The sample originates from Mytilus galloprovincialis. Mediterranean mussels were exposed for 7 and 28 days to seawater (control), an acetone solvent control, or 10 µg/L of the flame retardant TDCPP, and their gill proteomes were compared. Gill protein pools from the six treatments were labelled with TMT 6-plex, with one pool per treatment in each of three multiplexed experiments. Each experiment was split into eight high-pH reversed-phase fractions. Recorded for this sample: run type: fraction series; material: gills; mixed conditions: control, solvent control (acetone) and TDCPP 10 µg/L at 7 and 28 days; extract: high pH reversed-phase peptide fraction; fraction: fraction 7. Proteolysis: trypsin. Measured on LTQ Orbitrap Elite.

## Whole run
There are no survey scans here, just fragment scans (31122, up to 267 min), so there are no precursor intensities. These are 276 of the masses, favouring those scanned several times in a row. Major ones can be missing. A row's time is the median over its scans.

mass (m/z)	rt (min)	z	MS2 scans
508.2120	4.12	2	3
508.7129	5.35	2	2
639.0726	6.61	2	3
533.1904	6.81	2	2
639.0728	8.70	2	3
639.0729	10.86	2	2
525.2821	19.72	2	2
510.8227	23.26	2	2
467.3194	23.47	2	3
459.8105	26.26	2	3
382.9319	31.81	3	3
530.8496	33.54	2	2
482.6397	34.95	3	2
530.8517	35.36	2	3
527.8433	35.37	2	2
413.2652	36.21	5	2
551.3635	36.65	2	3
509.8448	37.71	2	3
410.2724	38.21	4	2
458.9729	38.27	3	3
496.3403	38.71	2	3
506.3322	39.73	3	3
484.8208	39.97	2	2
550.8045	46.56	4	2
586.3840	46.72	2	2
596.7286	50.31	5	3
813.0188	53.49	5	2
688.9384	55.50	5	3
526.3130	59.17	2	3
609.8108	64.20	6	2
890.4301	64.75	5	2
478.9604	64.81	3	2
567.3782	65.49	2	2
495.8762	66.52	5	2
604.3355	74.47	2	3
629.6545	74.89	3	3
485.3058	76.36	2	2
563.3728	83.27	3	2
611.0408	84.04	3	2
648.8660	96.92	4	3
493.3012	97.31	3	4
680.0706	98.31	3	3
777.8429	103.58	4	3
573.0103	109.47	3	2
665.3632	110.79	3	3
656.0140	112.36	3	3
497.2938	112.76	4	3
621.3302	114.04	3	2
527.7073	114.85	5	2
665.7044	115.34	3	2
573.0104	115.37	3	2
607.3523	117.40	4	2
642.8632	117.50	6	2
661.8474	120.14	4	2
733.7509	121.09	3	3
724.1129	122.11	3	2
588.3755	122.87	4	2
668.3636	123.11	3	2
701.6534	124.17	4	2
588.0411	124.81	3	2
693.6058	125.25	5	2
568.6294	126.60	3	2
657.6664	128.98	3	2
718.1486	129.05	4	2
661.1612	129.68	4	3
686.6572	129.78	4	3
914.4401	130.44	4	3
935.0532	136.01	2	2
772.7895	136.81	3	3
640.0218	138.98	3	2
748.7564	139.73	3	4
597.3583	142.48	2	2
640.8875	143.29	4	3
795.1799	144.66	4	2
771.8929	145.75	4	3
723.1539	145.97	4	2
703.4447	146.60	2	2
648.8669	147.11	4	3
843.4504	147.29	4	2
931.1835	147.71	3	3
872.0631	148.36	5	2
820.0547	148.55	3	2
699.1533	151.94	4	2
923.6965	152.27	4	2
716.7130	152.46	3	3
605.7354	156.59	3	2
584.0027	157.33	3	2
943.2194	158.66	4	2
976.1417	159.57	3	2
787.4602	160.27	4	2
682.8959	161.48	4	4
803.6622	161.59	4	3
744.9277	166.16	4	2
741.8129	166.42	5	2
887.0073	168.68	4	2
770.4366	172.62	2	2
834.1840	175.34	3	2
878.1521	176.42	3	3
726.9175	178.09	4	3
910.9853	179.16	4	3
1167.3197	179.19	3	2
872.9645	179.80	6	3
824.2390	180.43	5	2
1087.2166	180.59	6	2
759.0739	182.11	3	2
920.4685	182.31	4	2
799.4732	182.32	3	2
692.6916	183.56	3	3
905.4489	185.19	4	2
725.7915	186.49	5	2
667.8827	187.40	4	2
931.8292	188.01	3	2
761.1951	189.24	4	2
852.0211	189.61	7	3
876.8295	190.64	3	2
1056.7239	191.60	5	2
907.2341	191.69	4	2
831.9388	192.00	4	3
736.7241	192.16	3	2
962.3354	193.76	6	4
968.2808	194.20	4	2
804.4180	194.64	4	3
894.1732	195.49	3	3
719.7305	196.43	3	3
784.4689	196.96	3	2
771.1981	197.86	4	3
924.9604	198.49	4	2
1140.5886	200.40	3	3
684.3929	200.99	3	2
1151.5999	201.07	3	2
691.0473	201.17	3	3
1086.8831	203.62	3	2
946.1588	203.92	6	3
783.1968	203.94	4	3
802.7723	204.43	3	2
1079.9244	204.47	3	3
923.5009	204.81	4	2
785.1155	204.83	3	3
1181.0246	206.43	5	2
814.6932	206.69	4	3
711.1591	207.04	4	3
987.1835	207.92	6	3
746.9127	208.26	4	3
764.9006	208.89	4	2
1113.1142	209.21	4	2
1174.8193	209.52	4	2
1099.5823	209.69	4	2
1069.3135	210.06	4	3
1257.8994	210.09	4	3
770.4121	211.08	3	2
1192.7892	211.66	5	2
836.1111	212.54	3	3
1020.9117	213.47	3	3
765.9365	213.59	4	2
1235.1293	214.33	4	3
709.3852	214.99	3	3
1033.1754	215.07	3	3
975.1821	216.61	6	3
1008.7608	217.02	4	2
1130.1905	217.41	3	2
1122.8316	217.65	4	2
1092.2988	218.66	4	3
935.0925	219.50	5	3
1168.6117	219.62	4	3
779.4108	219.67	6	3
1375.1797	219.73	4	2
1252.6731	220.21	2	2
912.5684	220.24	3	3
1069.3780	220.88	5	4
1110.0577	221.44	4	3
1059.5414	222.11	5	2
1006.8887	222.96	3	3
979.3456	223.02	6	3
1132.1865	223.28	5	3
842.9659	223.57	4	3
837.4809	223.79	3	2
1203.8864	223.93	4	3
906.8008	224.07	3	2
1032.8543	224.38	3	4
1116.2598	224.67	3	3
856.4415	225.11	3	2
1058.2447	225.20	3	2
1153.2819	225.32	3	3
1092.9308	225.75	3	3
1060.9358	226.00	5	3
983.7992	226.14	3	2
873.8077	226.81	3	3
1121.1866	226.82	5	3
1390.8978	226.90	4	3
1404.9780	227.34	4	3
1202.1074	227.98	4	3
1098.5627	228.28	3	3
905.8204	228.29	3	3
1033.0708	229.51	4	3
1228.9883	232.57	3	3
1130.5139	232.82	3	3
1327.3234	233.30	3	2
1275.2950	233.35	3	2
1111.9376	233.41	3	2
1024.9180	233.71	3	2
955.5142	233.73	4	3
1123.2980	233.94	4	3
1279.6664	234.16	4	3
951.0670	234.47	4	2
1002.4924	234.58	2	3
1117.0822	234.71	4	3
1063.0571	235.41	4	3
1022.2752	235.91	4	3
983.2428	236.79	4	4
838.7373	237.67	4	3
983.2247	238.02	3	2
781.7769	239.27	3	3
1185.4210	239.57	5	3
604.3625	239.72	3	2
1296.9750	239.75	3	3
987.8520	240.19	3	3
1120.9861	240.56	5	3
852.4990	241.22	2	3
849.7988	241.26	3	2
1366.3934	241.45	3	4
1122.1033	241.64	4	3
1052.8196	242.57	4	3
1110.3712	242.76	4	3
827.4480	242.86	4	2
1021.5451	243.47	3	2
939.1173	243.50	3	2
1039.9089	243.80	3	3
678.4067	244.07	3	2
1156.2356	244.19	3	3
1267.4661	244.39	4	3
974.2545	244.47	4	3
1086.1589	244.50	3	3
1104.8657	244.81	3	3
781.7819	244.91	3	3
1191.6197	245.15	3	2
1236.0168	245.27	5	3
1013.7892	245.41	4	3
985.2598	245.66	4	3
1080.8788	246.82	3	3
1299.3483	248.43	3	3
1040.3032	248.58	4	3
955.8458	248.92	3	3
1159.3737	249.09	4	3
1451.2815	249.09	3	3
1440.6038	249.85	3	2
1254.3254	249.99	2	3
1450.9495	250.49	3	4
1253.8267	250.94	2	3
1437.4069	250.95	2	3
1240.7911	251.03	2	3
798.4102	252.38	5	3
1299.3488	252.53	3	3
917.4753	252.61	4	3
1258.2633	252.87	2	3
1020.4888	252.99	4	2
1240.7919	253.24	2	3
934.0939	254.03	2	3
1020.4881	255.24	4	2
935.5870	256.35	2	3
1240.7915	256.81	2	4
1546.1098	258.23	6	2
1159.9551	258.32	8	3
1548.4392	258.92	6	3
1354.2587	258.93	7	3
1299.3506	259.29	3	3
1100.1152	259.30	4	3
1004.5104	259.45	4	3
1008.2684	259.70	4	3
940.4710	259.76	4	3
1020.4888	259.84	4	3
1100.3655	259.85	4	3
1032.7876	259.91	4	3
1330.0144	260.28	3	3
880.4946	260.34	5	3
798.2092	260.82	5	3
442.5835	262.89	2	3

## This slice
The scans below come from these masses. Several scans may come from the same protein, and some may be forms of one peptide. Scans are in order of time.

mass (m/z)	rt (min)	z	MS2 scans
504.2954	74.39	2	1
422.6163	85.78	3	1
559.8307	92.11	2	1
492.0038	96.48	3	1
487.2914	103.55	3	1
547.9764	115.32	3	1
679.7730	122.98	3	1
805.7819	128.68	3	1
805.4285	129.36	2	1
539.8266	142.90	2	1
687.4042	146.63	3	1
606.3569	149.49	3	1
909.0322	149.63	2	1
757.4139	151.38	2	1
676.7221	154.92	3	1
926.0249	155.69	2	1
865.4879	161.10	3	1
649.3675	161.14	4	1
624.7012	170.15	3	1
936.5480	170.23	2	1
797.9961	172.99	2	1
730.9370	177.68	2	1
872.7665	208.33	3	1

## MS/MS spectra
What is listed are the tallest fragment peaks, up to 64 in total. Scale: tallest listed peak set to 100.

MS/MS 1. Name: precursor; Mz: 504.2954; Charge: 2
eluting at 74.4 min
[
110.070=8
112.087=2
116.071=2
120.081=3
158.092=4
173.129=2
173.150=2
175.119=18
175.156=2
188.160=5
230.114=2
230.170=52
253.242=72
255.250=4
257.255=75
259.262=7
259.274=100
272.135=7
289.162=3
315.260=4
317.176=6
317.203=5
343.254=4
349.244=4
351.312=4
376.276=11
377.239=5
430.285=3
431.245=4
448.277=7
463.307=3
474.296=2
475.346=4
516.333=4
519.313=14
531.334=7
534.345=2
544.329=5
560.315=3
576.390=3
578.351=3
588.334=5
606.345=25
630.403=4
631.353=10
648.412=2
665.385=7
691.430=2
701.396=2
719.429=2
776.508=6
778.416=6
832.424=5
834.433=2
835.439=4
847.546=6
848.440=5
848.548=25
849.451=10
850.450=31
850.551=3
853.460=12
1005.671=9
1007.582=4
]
Interpretation: [+229.1629]-FAASINR
Match probability: 0.99
Assignments: 230.170 cleaved tag, 606.345 b4+, 175.119 y1+, 519.313 b3+, 631.353 y6+, 272.135 y2-NH3+, 448.277 b2+, 588.334 b4-H2O+, 377.239 b1+, 1007.582 precursor+, 158.092 y1-NH3+, 349.244 a1+, 578.351 a4+, 289.162 y2+, 120.081 imm(F), 560.315 y5+, 719.429 b5+, 691.430 a5+, 112.087 imm(R-NH3)

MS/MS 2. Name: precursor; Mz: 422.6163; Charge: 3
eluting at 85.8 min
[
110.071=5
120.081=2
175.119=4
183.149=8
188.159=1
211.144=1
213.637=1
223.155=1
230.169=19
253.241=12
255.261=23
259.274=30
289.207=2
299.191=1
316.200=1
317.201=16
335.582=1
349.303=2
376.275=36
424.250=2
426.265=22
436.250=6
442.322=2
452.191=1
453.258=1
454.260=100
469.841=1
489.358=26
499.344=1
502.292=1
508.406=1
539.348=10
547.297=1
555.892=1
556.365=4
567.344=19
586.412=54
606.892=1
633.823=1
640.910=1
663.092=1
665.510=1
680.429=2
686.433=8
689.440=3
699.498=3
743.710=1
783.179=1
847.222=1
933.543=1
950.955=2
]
Interpretation: [+229.1629]-SHILPIK[+229.1629]
Match probability: 0.99
Assignments: 454.260 b2+, 586.412 y3+, 376.275 y1+, 489.358 y2+, 426.265 a2+, 230.169 cleaved tag, 567.344 b3+, 317.201 b1+, 539.348 a3+, 183.149 LP-CO internal, 436.250 b2-H2O+, 110.071 imm(H), 699.498 y4+, 680.429 b4+, 289.207 a1+, 211.144 LP internal

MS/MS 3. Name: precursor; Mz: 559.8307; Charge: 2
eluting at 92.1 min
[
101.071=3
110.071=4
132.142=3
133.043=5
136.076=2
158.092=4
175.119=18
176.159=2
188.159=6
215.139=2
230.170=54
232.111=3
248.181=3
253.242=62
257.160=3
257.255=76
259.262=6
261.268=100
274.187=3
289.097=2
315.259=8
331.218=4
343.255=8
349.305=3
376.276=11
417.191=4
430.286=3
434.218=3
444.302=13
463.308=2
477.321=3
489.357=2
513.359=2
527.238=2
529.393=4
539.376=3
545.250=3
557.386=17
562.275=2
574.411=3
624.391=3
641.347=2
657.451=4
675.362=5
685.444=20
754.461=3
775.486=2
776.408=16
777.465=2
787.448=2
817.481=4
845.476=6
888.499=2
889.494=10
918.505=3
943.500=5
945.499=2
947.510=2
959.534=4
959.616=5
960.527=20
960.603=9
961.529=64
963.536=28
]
Interpretation: [+229.1629]-LTLQC[+57.0215]VR
Match probability: 0.99
Assignments: 230.170 cleaved tag, 685.444 b4+, 175.119 y1+, 557.386 b3+, 776.408 y6+, 444.302 b2+, 315.259 a1+, 343.255 b1+, 845.476 b5+, 675.362 y5+, 133.043 imm(C(cam)), 817.481 a5+, 417.191 y3-NH3+, 158.092 y1-NH3+, 529.393 a3+, 657.451 a4+, 101.071 imm(Q), 274.187 y2+, 545.250 y4-NH3+, 434.218 y3+, 257.160 y2-NH3+, 539.376 b3-H2O+, 562.275 y4+

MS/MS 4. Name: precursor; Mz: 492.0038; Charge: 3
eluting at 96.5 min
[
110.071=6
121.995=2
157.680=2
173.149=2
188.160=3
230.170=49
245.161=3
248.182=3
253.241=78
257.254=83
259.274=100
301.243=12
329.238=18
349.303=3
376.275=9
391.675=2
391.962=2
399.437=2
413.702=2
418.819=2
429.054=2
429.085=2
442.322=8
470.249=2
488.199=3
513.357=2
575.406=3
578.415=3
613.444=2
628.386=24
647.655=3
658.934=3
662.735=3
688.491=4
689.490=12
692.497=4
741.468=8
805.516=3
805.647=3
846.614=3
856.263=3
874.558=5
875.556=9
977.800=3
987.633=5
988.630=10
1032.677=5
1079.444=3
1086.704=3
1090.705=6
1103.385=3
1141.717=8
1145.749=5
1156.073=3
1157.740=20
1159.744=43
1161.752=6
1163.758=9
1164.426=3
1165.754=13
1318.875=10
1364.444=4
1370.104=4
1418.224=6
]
Interpretation: [+229.1629]-VIADIK[+229.1629]K[+229.1629]
Match probability: 0.85
Lower-ranked matches: [+229.1629]-VLADIK[+229.1629]K[+229.1629], 0.05
The I/L forms fit the peaks equally well.
Assignments (best match): 230.170 cleaved tag, 628.386 b4+, 329.238 b1+, 301.243 a1+, 376.275 y1+, 442.322 b2+, 741.468 b5+, 1032.677 y5+, 846.614 y3+, 513.357 b3+

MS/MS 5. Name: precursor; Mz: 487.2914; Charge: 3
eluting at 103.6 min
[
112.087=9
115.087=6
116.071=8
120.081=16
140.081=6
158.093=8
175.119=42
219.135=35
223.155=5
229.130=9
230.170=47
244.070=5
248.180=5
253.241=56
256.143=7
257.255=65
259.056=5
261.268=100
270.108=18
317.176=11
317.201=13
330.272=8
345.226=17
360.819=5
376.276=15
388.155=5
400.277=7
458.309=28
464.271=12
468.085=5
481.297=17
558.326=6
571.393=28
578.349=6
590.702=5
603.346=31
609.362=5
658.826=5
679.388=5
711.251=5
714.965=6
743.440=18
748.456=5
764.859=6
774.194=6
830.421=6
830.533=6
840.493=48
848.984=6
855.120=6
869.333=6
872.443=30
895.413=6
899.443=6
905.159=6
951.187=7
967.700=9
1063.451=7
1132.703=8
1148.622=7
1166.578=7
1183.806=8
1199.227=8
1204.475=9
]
Interpretation: [+229.1629]-SFRPGDIIVAR
Match probability: 0.99
Assignments: 840.493 y8+, 230.170 cleaved tag, 175.119 y1+, 603.346 b3-NH3+, 872.443 b6-NH3+, 571.393 y5+, 458.309 y4+, 270.108 PGD internal, 743.440 y7+, 345.226 y3+, 120.081 imm(F), 317.201 b1+, 464.271 b2+, 229.130 y2-NH3+, 112.087 imm(R-NH3), 158.093 y1-NH3+, 558.326 b8++

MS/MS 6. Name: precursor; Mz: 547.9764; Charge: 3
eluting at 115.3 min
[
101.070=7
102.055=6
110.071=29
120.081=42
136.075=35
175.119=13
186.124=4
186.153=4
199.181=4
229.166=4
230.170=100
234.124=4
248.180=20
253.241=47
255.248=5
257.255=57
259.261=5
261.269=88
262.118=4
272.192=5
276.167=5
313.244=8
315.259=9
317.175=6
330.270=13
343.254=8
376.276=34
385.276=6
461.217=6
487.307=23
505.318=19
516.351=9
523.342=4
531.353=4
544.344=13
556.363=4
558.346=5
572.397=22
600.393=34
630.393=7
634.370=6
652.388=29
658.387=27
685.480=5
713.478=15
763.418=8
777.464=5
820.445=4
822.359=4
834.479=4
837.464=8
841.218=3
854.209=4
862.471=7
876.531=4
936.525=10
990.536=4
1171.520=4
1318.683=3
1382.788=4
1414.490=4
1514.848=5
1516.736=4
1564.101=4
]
Interpretation: K[+229.1629]WNFGQFEK[+229.1629]
Match probability: 0.95
Assignments: 230.170 cleaved tag, 120.081 imm(F), 376.276 y1+, 652.388 y3+, 658.387 b3+, 487.307 y2-H2O+, 505.318 y2+, 330.270 a1+, 544.344 b2+, 516.351 a2+, 837.464 y5+, 763.418 y4-NH3+, 630.393 a3+, 101.070 imm(Q), 862.471 b5+, 634.370 y3-H2O+, 102.055 imm(E), 834.479 a5+, 990.536 b6+, 820.445 y5-NH3+

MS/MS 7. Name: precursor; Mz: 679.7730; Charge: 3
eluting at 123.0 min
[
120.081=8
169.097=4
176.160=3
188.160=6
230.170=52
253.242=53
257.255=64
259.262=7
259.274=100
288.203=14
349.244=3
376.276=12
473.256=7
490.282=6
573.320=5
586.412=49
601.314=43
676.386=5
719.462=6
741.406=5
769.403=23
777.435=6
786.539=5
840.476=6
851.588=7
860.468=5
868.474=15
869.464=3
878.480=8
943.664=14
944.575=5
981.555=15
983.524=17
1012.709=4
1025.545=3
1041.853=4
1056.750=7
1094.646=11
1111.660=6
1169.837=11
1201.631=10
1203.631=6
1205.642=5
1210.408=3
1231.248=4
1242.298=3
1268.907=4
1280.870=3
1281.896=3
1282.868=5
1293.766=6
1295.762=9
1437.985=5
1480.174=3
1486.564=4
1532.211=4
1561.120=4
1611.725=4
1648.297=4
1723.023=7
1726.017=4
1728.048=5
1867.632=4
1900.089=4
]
Interpretation: [+229.1629]-GEGQPAVLLK[+229.1629]PLK[+229.1629]
Match probability: 0.99
Assignments: 230.170 cleaved tag, 586.412 y3+, 601.314 b4+, 769.403 b6+, 868.474 b7+, 981.555 b8+, 943.664 y4+, 376.276 y1+, 1169.837 y6+, 1094.646 b9+, 851.588 PAVLLK[+229.1629] internal, 1056.750 y5+, 473.256 b3+, 840.476 a7+, 573.320 a4+, 741.406 a6+, 1268.907 y7+

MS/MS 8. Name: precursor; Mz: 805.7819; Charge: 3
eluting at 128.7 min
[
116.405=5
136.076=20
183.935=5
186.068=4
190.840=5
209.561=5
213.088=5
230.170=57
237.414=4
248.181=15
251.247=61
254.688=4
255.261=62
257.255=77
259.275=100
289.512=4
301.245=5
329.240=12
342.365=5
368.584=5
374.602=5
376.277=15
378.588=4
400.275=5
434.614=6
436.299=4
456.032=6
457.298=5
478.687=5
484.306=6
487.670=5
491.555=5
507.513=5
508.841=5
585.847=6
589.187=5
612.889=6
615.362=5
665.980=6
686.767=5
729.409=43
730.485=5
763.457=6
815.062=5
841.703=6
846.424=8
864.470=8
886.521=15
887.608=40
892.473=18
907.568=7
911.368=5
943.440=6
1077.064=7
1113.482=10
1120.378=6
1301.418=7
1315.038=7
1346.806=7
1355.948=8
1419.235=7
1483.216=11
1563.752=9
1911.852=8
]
Interpretation: [+229.1629]-VAGGTNYLSC[+57.0215]FEPGK[+229.1629]K[+229.1629]
Match probability: 0.99
Assignments: 230.170 cleaved tag, 729.409 b6+, 887.608 y4+, 136.076 imm(Y), 892.473 b7+, 376.277 y1+, 329.240 b1+, 457.298 b3+, 301.245 a1+, 615.362 b5+, 400.275 b2+

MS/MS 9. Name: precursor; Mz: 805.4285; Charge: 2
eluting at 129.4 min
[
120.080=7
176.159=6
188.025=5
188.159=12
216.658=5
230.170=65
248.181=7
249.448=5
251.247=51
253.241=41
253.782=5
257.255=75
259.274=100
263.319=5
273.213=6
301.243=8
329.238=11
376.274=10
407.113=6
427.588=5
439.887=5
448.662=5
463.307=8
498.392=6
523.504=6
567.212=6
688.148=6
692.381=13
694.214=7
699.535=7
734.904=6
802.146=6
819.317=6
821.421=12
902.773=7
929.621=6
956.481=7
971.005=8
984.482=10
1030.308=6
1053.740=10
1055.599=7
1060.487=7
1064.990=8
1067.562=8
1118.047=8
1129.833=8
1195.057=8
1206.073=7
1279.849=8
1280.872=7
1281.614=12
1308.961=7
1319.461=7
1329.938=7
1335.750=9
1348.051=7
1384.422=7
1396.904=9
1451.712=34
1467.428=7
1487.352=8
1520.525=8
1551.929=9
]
Interpretation: [+229.1629]-VTFDEYYSK[+229.1629]
Match probability: 0.90
Assignments: 230.170 cleaved tag, 692.381 b4+, 1281.614 y8+, 821.421 b5+, 329.238 b1+, 376.274 y1+, 984.482 b6+, 301.243 a1+, 463.307 y2+, 120.080 imm(F)

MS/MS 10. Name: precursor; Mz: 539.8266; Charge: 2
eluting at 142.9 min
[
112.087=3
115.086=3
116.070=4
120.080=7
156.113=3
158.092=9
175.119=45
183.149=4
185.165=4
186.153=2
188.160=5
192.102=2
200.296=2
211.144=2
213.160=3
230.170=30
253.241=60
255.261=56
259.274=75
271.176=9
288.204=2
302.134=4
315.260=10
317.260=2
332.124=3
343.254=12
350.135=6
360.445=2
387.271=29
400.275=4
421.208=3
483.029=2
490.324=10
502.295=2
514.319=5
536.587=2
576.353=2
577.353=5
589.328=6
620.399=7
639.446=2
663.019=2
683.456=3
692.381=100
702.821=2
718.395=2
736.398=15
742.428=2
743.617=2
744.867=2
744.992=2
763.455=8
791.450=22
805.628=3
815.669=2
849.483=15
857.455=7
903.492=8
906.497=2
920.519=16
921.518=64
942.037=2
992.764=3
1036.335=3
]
Interpretation: [+229.1629]-LFSDVLR
Match probability: 0.99
Assignments: 692.381 b4+, 175.119 y1+, 230.170 cleaved tag, 387.271 y3+, 791.450 b5+, 736.398 y6+, 343.254 b1+, 315.260 a1+, 490.324 b2+, 158.092 y1-NH3+, 271.176 y2-NH3+, 763.455 a5+, 120.080 imm(F), 589.328 y5+, 350.135 FSD internal, 577.353 b3+, 302.134 SDV internal, 112.087 imm(R-NH3), 332.124 FSD-H2O internal, 288.204 y2+, 502.295 y4+

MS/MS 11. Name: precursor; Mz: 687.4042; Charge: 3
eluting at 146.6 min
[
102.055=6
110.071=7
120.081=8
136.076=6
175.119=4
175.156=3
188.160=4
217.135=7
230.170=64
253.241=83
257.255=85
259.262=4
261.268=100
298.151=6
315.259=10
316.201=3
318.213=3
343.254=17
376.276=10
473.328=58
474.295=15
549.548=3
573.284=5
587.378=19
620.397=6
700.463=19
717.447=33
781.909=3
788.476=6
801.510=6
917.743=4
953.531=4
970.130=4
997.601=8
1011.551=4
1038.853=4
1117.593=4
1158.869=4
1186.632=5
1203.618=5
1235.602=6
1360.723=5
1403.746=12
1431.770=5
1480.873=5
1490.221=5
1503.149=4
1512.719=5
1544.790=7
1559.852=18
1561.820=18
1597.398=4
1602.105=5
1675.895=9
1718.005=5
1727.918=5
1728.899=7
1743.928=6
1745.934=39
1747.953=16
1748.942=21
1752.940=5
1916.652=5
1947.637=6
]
Interpretation: [+229.1629]-LMLITGREEAPFPK[+229.1629]
Match probability: 0.99
Assignments: 230.170 cleaved tag, 473.328 y2+, 717.447 y4+, 700.463 b4+, 587.378 b3+, 343.254 b1+, 474.295 b2+, 376.276 y1+, 315.259 a1+, 120.081 imm(F), 997.601 b7-NH3+, 801.510 b5+, 620.397 y3+, 102.055 imm(E)

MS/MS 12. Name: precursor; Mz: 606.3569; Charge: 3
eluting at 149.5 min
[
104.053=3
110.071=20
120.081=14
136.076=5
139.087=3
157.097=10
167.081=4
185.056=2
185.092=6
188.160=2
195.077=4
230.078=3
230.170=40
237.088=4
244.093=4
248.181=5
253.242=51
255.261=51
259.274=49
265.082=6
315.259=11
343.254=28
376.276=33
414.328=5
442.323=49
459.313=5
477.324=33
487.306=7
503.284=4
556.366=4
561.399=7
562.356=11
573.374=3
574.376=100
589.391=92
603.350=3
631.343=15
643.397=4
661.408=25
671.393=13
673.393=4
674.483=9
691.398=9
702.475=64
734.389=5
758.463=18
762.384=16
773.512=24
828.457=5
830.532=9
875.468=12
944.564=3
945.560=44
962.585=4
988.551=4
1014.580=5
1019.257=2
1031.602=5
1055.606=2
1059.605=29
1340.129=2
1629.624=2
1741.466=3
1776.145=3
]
Interpretation: [+229.1629]-LVFLAGDNPSPTK[+229.1629]
Match probability: 0.99
Assignments: 574.376 y3+, 589.391 b3+, 702.475 b4+, 442.323 b2+, 945.560 b7+, 230.170 cleaved tag, 477.324 y2+, 376.276 y1+, 1059.605 b8+, 343.254 b1+, 661.408 y4+, 773.512 b5+, 758.463 y5+, 120.081 imm(F), 315.259 a1+, 157.097 PS-CO internal, 674.483 a4+, 830.532 b6+, 561.399 a3+, 185.092 PS internal, 459.313 y2-H2O+, 414.328 a2+, 1031.602 a8+, 244.093 AGD internal, 643.397 y4-H2O+, 167.081 PS-H2O internal, 556.366 y3-H2O+, 230.078 DN internal

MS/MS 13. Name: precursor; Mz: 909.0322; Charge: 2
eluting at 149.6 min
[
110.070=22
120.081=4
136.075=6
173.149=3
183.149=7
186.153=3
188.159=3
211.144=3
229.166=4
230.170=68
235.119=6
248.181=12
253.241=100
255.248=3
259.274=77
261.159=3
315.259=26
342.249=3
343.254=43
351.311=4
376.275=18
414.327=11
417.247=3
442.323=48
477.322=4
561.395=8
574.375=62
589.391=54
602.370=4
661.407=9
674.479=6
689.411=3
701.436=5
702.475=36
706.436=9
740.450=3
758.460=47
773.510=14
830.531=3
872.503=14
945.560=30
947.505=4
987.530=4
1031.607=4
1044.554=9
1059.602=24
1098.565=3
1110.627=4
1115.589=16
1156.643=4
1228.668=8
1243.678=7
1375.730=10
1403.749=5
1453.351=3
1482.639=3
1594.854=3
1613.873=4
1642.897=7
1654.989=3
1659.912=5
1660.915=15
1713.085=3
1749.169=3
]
The same neutral mass as scan 12, at another charge and at about the same time. Shared peaks include scan 12's b6+, b7+, b8+, y1+, y2+, y3+, y4+ and y5+.
Interpretation: [+229.1629]-LVFLAGDNPSPTK[+229.1629]
Match probability: 0.99
Assignments: 230.170 cleaved tag, 574.375 y3+, 589.391 b3+, 442.323 b2+, 758.460 y5+, 343.254 b1+, 702.475 b4+, 945.560 b7+, 315.259 a1+, 1059.602 b8+, 376.275 y1+, 1115.589 y9+, 773.510 b5+, 872.503 y6+, 414.327 a2+, 1375.730 y11+, 661.407 y4+, 1044.554 y8+, 1228.668 y10+, 561.395 a3+, 1243.678 b10+, 674.479 a4+, 120.081 imm(F), 1031.607 a8+, 987.530 y7+, 477.322 y2+, 740.450 y5-H2O+, 261.159 FL internal, 1098.565 y9-NH3+, 830.531 b6+

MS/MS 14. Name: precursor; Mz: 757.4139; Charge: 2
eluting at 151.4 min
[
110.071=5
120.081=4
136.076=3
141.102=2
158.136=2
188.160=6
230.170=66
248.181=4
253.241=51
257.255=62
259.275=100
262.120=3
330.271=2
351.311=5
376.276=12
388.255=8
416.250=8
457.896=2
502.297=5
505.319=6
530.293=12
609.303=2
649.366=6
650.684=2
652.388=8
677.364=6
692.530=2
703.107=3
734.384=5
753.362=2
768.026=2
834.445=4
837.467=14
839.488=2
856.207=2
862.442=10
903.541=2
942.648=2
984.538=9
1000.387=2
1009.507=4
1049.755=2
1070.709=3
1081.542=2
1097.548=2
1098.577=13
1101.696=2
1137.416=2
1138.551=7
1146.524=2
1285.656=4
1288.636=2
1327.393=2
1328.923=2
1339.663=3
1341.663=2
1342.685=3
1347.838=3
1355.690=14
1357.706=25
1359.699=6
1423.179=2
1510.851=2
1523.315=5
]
Compared with scan 6, this peptide measures about 128.09 Da lighter. Shared peaks include that scan's y1+, y2+, y3+ and y5+. Shifted by that mass: scan 6's b2+ to 416.250 (b1+ here), b3+ to 530.293 (b2+ here), b5+ to 734.384 (b4+ here), b6+ to 862.442 (b5+ here).
Interpretation: [+229.1629]-WNFGQFEK[+229.1629]
Match probability: 0.99
Assignments: 230.170 cleaved tag, 837.467 y5+, 1098.577 y7+, 376.276 y1+, 530.293 b2+, 862.442 b5+, 984.538 y6+, 652.388 y3+, 416.250 b1+, 388.255 a1+, 1138.551 b7+, 505.319 y2+, 649.366 a3+, 677.364 b3+, 502.297 a2+, 734.384 b4+, 1009.507 b6+, 834.445 a5+, 120.081 imm(F)

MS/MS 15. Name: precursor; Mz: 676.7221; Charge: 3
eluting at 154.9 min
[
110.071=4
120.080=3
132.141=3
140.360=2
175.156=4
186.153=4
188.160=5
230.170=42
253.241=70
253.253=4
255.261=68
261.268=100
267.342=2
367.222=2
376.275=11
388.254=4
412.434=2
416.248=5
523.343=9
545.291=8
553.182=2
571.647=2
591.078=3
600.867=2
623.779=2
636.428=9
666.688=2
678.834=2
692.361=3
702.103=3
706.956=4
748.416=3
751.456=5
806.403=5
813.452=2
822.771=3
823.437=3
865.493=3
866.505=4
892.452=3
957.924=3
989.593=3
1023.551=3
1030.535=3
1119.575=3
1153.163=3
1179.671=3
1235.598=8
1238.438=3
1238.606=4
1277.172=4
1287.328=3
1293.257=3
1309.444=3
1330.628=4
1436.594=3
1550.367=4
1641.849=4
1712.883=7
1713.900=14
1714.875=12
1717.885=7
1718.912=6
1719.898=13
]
Interpretation: [+229.1629]-WEFNK[+229.1629]NDLFK[+229.1629]
Match probability: 0.90
Assignments: 230.170 cleaved tag, 376.275 y1+, 636.428 y3+, 523.343 y2+, 545.291 b2+, 806.403 b4+, 416.248 b1+, 751.456 y4+, 388.254 a1+, 865.493 y5+, 692.361 b3+, 120.080 imm(F), 367.222 y4-H2O++

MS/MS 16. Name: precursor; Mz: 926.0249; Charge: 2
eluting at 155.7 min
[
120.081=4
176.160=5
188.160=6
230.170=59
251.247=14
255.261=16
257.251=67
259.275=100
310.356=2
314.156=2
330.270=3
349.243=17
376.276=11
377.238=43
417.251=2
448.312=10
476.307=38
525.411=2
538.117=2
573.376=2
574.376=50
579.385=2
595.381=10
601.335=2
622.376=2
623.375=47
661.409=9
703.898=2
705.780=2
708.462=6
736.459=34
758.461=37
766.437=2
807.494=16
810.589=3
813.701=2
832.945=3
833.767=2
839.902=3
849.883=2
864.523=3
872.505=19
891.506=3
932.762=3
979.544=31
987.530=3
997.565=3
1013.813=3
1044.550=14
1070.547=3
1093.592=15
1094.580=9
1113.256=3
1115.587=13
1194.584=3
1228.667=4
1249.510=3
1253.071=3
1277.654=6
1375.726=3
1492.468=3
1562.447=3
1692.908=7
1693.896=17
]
Interpretation: no confident match

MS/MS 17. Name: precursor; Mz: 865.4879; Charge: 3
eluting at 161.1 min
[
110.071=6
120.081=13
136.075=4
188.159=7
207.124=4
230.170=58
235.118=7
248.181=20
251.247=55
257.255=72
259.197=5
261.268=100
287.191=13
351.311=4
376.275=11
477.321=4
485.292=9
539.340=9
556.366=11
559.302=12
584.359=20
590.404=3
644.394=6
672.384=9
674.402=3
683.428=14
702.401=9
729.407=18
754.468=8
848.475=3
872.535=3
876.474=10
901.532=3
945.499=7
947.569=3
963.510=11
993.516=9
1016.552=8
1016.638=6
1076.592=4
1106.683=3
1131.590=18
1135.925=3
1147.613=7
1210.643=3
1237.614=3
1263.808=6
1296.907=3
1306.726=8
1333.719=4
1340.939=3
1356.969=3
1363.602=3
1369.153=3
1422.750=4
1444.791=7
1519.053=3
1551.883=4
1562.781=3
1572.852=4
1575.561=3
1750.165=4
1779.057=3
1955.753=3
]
Interpretation: [+229.1629]-GPTVVAFDDK[+229.1629]LQYYYK[+229.1629]
Match probability: 0.99
Assignments: 230.170 cleaved tag, 584.359 b4+, 1131.590 b9+, 683.428 b5+, 120.081 imm(F), 287.191 b1+, 376.275 y1+, 556.366 a4+, 993.516 y5+, 485.292 b3+, 702.401 y3+, 539.340 y2+, 754.468 b6+, 1016.552 b8+, 259.197 a1+, 136.075 imm(Y), 901.532 b7+

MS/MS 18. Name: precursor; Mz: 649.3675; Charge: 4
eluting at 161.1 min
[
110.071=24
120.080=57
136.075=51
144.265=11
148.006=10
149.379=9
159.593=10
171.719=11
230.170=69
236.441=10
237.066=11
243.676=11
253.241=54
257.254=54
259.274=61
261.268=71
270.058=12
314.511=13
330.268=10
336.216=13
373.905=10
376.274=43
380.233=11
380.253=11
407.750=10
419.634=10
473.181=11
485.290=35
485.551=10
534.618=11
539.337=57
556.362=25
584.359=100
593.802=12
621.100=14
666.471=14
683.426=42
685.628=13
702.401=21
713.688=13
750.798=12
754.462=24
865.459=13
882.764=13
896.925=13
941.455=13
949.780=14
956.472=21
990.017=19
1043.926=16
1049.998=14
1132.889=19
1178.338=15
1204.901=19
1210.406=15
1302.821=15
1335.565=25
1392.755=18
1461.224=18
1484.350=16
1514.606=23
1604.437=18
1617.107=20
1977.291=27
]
Same neutral mass as scan 17, at another charge and at about the same time. Recurring here: that scan's b3+, b4+, b5+, b6+, y1+, y2+ and y3+.
Interpretation: [+229.1629]-GPTVVAFDDK[+229.1629]LQYYYK[+229.1629]
Match probability: 0.99
Assignments: 584.359 b4+, 230.170 cleaved tag, 120.080 imm(F), 539.337 y2+, 136.075 imm(Y), 376.274 y1+, 683.426 b5+, 485.290 b3+, 556.362 a4+, 754.462 b6+, 702.401 y3+, 865.459 y4+

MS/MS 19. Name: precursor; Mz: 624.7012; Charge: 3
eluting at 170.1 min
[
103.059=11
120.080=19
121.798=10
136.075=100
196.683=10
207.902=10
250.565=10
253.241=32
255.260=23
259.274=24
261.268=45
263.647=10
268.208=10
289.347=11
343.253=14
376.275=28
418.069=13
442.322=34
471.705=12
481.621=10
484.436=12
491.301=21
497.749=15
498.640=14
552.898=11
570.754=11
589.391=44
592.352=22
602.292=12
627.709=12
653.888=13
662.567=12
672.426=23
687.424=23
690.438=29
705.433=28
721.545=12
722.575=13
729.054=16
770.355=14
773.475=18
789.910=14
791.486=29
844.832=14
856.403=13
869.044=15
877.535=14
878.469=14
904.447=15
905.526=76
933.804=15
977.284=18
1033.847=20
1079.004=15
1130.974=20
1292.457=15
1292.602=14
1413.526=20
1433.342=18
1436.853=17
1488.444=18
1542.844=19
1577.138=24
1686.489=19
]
Interpretation: [+229.1629]-LVFTTNYVLTDK[+229.1629]
Match probability: 0.99
Assignments: 136.075 imm(Y), 905.526 b6+, 589.391 b3+, 442.322 b2+, 690.438 b4+, 791.486 b5+, 705.433 y4+, 376.275 y1+, 672.426 b4-H2O+, 687.424 y4-H2O+, 592.352 y3+, 491.301 y2+, 120.080 imm(F), 773.475 b5-H2O+, 343.253 b1+, 877.535 a6+

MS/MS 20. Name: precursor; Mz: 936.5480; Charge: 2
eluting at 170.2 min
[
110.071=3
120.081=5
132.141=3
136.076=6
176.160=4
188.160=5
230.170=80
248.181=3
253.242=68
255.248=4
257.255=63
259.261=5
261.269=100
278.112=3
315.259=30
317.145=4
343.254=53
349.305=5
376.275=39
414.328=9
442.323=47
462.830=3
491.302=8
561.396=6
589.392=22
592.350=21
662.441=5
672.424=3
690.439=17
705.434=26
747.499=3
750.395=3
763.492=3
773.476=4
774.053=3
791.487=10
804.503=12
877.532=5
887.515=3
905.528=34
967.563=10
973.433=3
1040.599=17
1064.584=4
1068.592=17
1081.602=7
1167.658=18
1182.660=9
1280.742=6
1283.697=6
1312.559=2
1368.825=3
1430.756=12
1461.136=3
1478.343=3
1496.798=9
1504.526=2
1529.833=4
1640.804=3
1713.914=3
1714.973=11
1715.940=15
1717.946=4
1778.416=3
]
Same neutral mass as scan 19, in a different charge state and at about the same time. Recurring here: that scan's b3+, b4+, b5+, b6+, y1+, y2+, y3+ and y4+.
Interpretation: [+229.1629]-LVFTTNYVLTDK[+229.1629]
Match probability: 0.99
Assignments: 230.170 cleaved tag, 343.254 b1+, 442.323 b2+, 376.275 y1+, 905.528 b6+, 315.259 a1+, 705.434 y4+, 589.392 b3+, 592.350 y3+, 1167.658 b8+, 1040.599 a7+, 1068.592 b7+, 690.439 b4+, 1430.756 y10+, 804.503 y5+, 791.487 b5+, 967.563 y6+, 414.328 a2+, 1182.660 y8+, 491.302 y2+, 1081.602 y7+, 136.076 imm(Y), 1283.697 y9+, 1280.742 b9+, 561.396 a3+, 662.441 a4+, 120.081 imm(F), 877.532 a6+, 1529.833 y11+, 773.476 b5-H2O+, 1064.584 y7-NH3+, 317.145 TTN internal, 672.424 b4-H2O+, 887.515 b6-H2O+, 763.492 a5+, 278.112 NY internal

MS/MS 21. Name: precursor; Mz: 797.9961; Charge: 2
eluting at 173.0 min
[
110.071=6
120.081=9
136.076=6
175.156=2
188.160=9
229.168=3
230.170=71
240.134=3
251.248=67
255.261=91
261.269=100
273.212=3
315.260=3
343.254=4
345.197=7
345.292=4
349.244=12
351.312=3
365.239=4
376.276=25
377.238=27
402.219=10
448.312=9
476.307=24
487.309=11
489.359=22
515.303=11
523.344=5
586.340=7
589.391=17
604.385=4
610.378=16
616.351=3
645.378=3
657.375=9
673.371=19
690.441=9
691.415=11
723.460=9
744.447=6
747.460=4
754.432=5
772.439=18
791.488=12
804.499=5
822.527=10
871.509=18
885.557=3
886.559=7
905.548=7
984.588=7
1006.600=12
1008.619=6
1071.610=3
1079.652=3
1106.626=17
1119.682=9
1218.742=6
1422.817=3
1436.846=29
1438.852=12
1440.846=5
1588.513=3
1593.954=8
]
Interpretation: [+229.1629]-FVLTTISDIK[+229.1629]
Match probability: 0.99
Assignments: 230.170 cleaved tag, 377.238 b1+, 376.276 y1+, 476.307 b2+, 489.359 y2+, 589.391 b3+, 1106.626 b8+, 349.244 a1+, 1006.600 y7+, 791.488 b5+, 691.415 y4+, 448.312 a2+, 690.441 b4+, 120.081 imm(F), 1119.682 y8+, 886.559 b6-H2O+, 905.548 y6+, 1218.742 y9+, 804.499 y5+, 604.385 y3+

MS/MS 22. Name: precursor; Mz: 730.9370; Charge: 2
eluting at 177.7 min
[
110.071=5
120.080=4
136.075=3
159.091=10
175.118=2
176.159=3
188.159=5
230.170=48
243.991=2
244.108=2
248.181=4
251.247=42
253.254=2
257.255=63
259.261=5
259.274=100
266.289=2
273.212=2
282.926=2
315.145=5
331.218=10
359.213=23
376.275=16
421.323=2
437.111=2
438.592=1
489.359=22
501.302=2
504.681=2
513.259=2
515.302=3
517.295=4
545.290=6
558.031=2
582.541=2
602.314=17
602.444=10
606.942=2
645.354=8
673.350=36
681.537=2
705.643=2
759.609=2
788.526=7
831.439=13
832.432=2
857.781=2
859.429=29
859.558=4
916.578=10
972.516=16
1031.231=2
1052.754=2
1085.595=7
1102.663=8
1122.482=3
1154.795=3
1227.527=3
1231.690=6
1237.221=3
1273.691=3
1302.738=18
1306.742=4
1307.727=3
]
Interpretation: [+229.1629]-EWGAWILK[+229.1629]
Match probability: 0.99
Assignments: 230.170 cleaved tag, 673.350 b4+, 859.429 b5+, 359.213 b1+, 489.359 y2+, 602.314 b3+, 376.275 y1+, 972.516 b6+, 831.439 a5+, 916.578 y6+, 159.091 imm(W), 331.218 a1+, 602.444 y3+, 1102.663 y7+, 645.354 a4+, 788.526 y4+, 1085.595 b7+, 545.290 b2+, 315.145 WGA internal, 859.558 y5+, 517.295 a2+

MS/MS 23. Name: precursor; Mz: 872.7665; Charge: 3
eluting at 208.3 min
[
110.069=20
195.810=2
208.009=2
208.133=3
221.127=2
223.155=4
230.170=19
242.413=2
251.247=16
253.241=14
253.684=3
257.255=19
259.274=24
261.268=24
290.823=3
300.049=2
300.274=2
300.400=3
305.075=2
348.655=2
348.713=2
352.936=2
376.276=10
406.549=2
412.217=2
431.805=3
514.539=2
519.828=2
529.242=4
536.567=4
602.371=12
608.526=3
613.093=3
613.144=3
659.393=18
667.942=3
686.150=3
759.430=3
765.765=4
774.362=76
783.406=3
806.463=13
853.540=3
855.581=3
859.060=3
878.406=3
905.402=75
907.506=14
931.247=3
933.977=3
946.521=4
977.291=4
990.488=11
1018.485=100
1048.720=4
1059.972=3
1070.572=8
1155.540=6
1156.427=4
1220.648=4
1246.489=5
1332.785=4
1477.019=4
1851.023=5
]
Interpretation: [+229.1629]-NWEDMLHLYDYTFGPEK[+229.1629]
Match probability: 0.99
Assignments: 1018.485 b6+, 774.362 b4+, 905.402 b5+, 110.069 imm(H), 230.170 cleaved tag, 659.393 y4+, 907.506 y6+, 806.463 y5+, 602.371 y3+, 990.488 a6+, 376.276 y1+, 1070.572 y7+, 1155.540 b7+, 529.242 HLYD internal

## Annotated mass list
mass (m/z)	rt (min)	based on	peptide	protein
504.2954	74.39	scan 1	[+229.1629]-FAASINR	Dynein heavy chain, axonemal (A0A8B6GIW3)
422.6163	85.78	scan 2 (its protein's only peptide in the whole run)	[+229.1629]-SHILPIK[+229.1629]	TLDc domain-containing protein (A0A8B6FSU5) (rests on one peptide)
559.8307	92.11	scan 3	[+229.1629]-LTLQC[+57.0215]VR	Dynein heavy chain, axonemal (A0A8B6GIW3)
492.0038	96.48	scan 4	[+229.1629]-VIADIK[+229.1629]K[+229.1629]	Charged multivesicular body protein 2A (A0A8B6H2P4)
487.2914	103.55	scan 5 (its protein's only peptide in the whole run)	[+229.1629]-SFRPGDIIVAR	Exosome complex component CSL4 (A0A8B6E2Z6) (rests on one peptide)
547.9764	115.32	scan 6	K[+229.1629]WNFGQFEK[+229.1629]	protein-glutamine gamma-glutamyltransferase (A0A8B6HHP6)
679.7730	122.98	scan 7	[+229.1629]-GEGQPAVLLK[+229.1629]PLK[+229.1629]	Hint domain-containing protein (A0A8B6HLF2)
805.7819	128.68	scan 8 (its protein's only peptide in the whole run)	[+229.1629]-VAGGTNYLSC[+57.0215]FEPGK[+229.1629]K[+229.1629]	Uncharacterized protein (A0A8B6BUC6) (rests on one peptide)
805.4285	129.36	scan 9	[+229.1629]-VTFDEYYSK[+229.1629]	protein-glutamine gamma-glutamyltransferase (A0A8B6HHP6)
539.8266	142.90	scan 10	[+229.1629]-LFSDVLR	protein-glutamine gamma-glutamyltransferase (A0A8B6HHP6)
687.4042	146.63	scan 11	[+229.1629]-LMLITGREEAPFPK[+229.1629]	Uncharacterized protein (A0A8B6DK78)
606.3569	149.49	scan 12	[+229.1629]-LVFLAGDNPSPTK[+229.1629]	protein-glutamine gamma-glutamyltransferase (A0A8B6HHP6)
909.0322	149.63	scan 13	[+229.1629]-LVFLAGDNPSPTK[+229.1629]	protein-glutamine gamma-glutamyltransferase (A0A8B6HHP6)
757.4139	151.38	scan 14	[+229.1629]-WNFGQFEK[+229.1629]	protein-glutamine gamma-glutamyltransferase (A0A8B6HHP6)
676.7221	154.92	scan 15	[+229.1629]-WEFNK[+229.1629]NDLFK[+229.1629]	Dynein heavy chain, axonemal (A0A8B6GIW3)
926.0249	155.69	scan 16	unassigned	-
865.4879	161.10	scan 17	[+229.1629]-GPTVVAFDDK[+229.1629]LQYYYK[+229.1629]	Dynein heavy chain, axonemal (A0A8B6GIW3)
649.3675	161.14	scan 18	[+229.1629]-GPTVVAFDDK[+229.1629]LQYYYK[+229.1629]	Dynein heavy chain, axonemal (A0A8B6GIW3)
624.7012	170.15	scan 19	[+229.1629]-LVFTTNYVLTDK[+229.1629]	Uncharacterized protein (A0A8B6DK78)
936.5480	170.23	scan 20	[+229.1629]-LVFTTNYVLTDK[+229.1629]	Uncharacterized protein (A0A8B6DK78)
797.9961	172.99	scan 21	[+229.1629]-FVLTTISDIK[+229.1629]	Dynein heavy chain, axonemal (A0A8B6GIW3)
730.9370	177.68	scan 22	[+229.1629]-EWGAWILK[+229.1629]	protein-glutamine gamma-glutamyltransferase (A0A8B6HHP6)
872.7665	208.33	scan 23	[+229.1629]-NWEDMLHLYDYTFGPEK[+229.1629]	Actin-related protein 2 (A0A8B6EGI0)

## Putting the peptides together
- Scans 1, 3, 15, 17, 18 and 21: 5 peptides of Dynein heavy chain, axonemal (MGAL_10B085379, A0A8B6GIW3). These scans cover residues 132-138, 374-383, 884-890, 983-998 and 1075-1084 of its 1549 residues.
- Scans 6, 9, 10, 12, 13, 14 and 22: 6 peptides of protein-glutamine gamma-glutamyltransferase (MGAL_10B019005, A0A8B6HHP6). These scans cover residues 25-31, 129-141, 157-164, 254-262 and 630-638 of its 768 residues.
- Scans 11, 19 and 20: 2 peptides of Uncharacterized protein (MGAL_10B005571, A0A8B6DK78). These scans cover residues 343-356 and 460-471 of its 724 residues.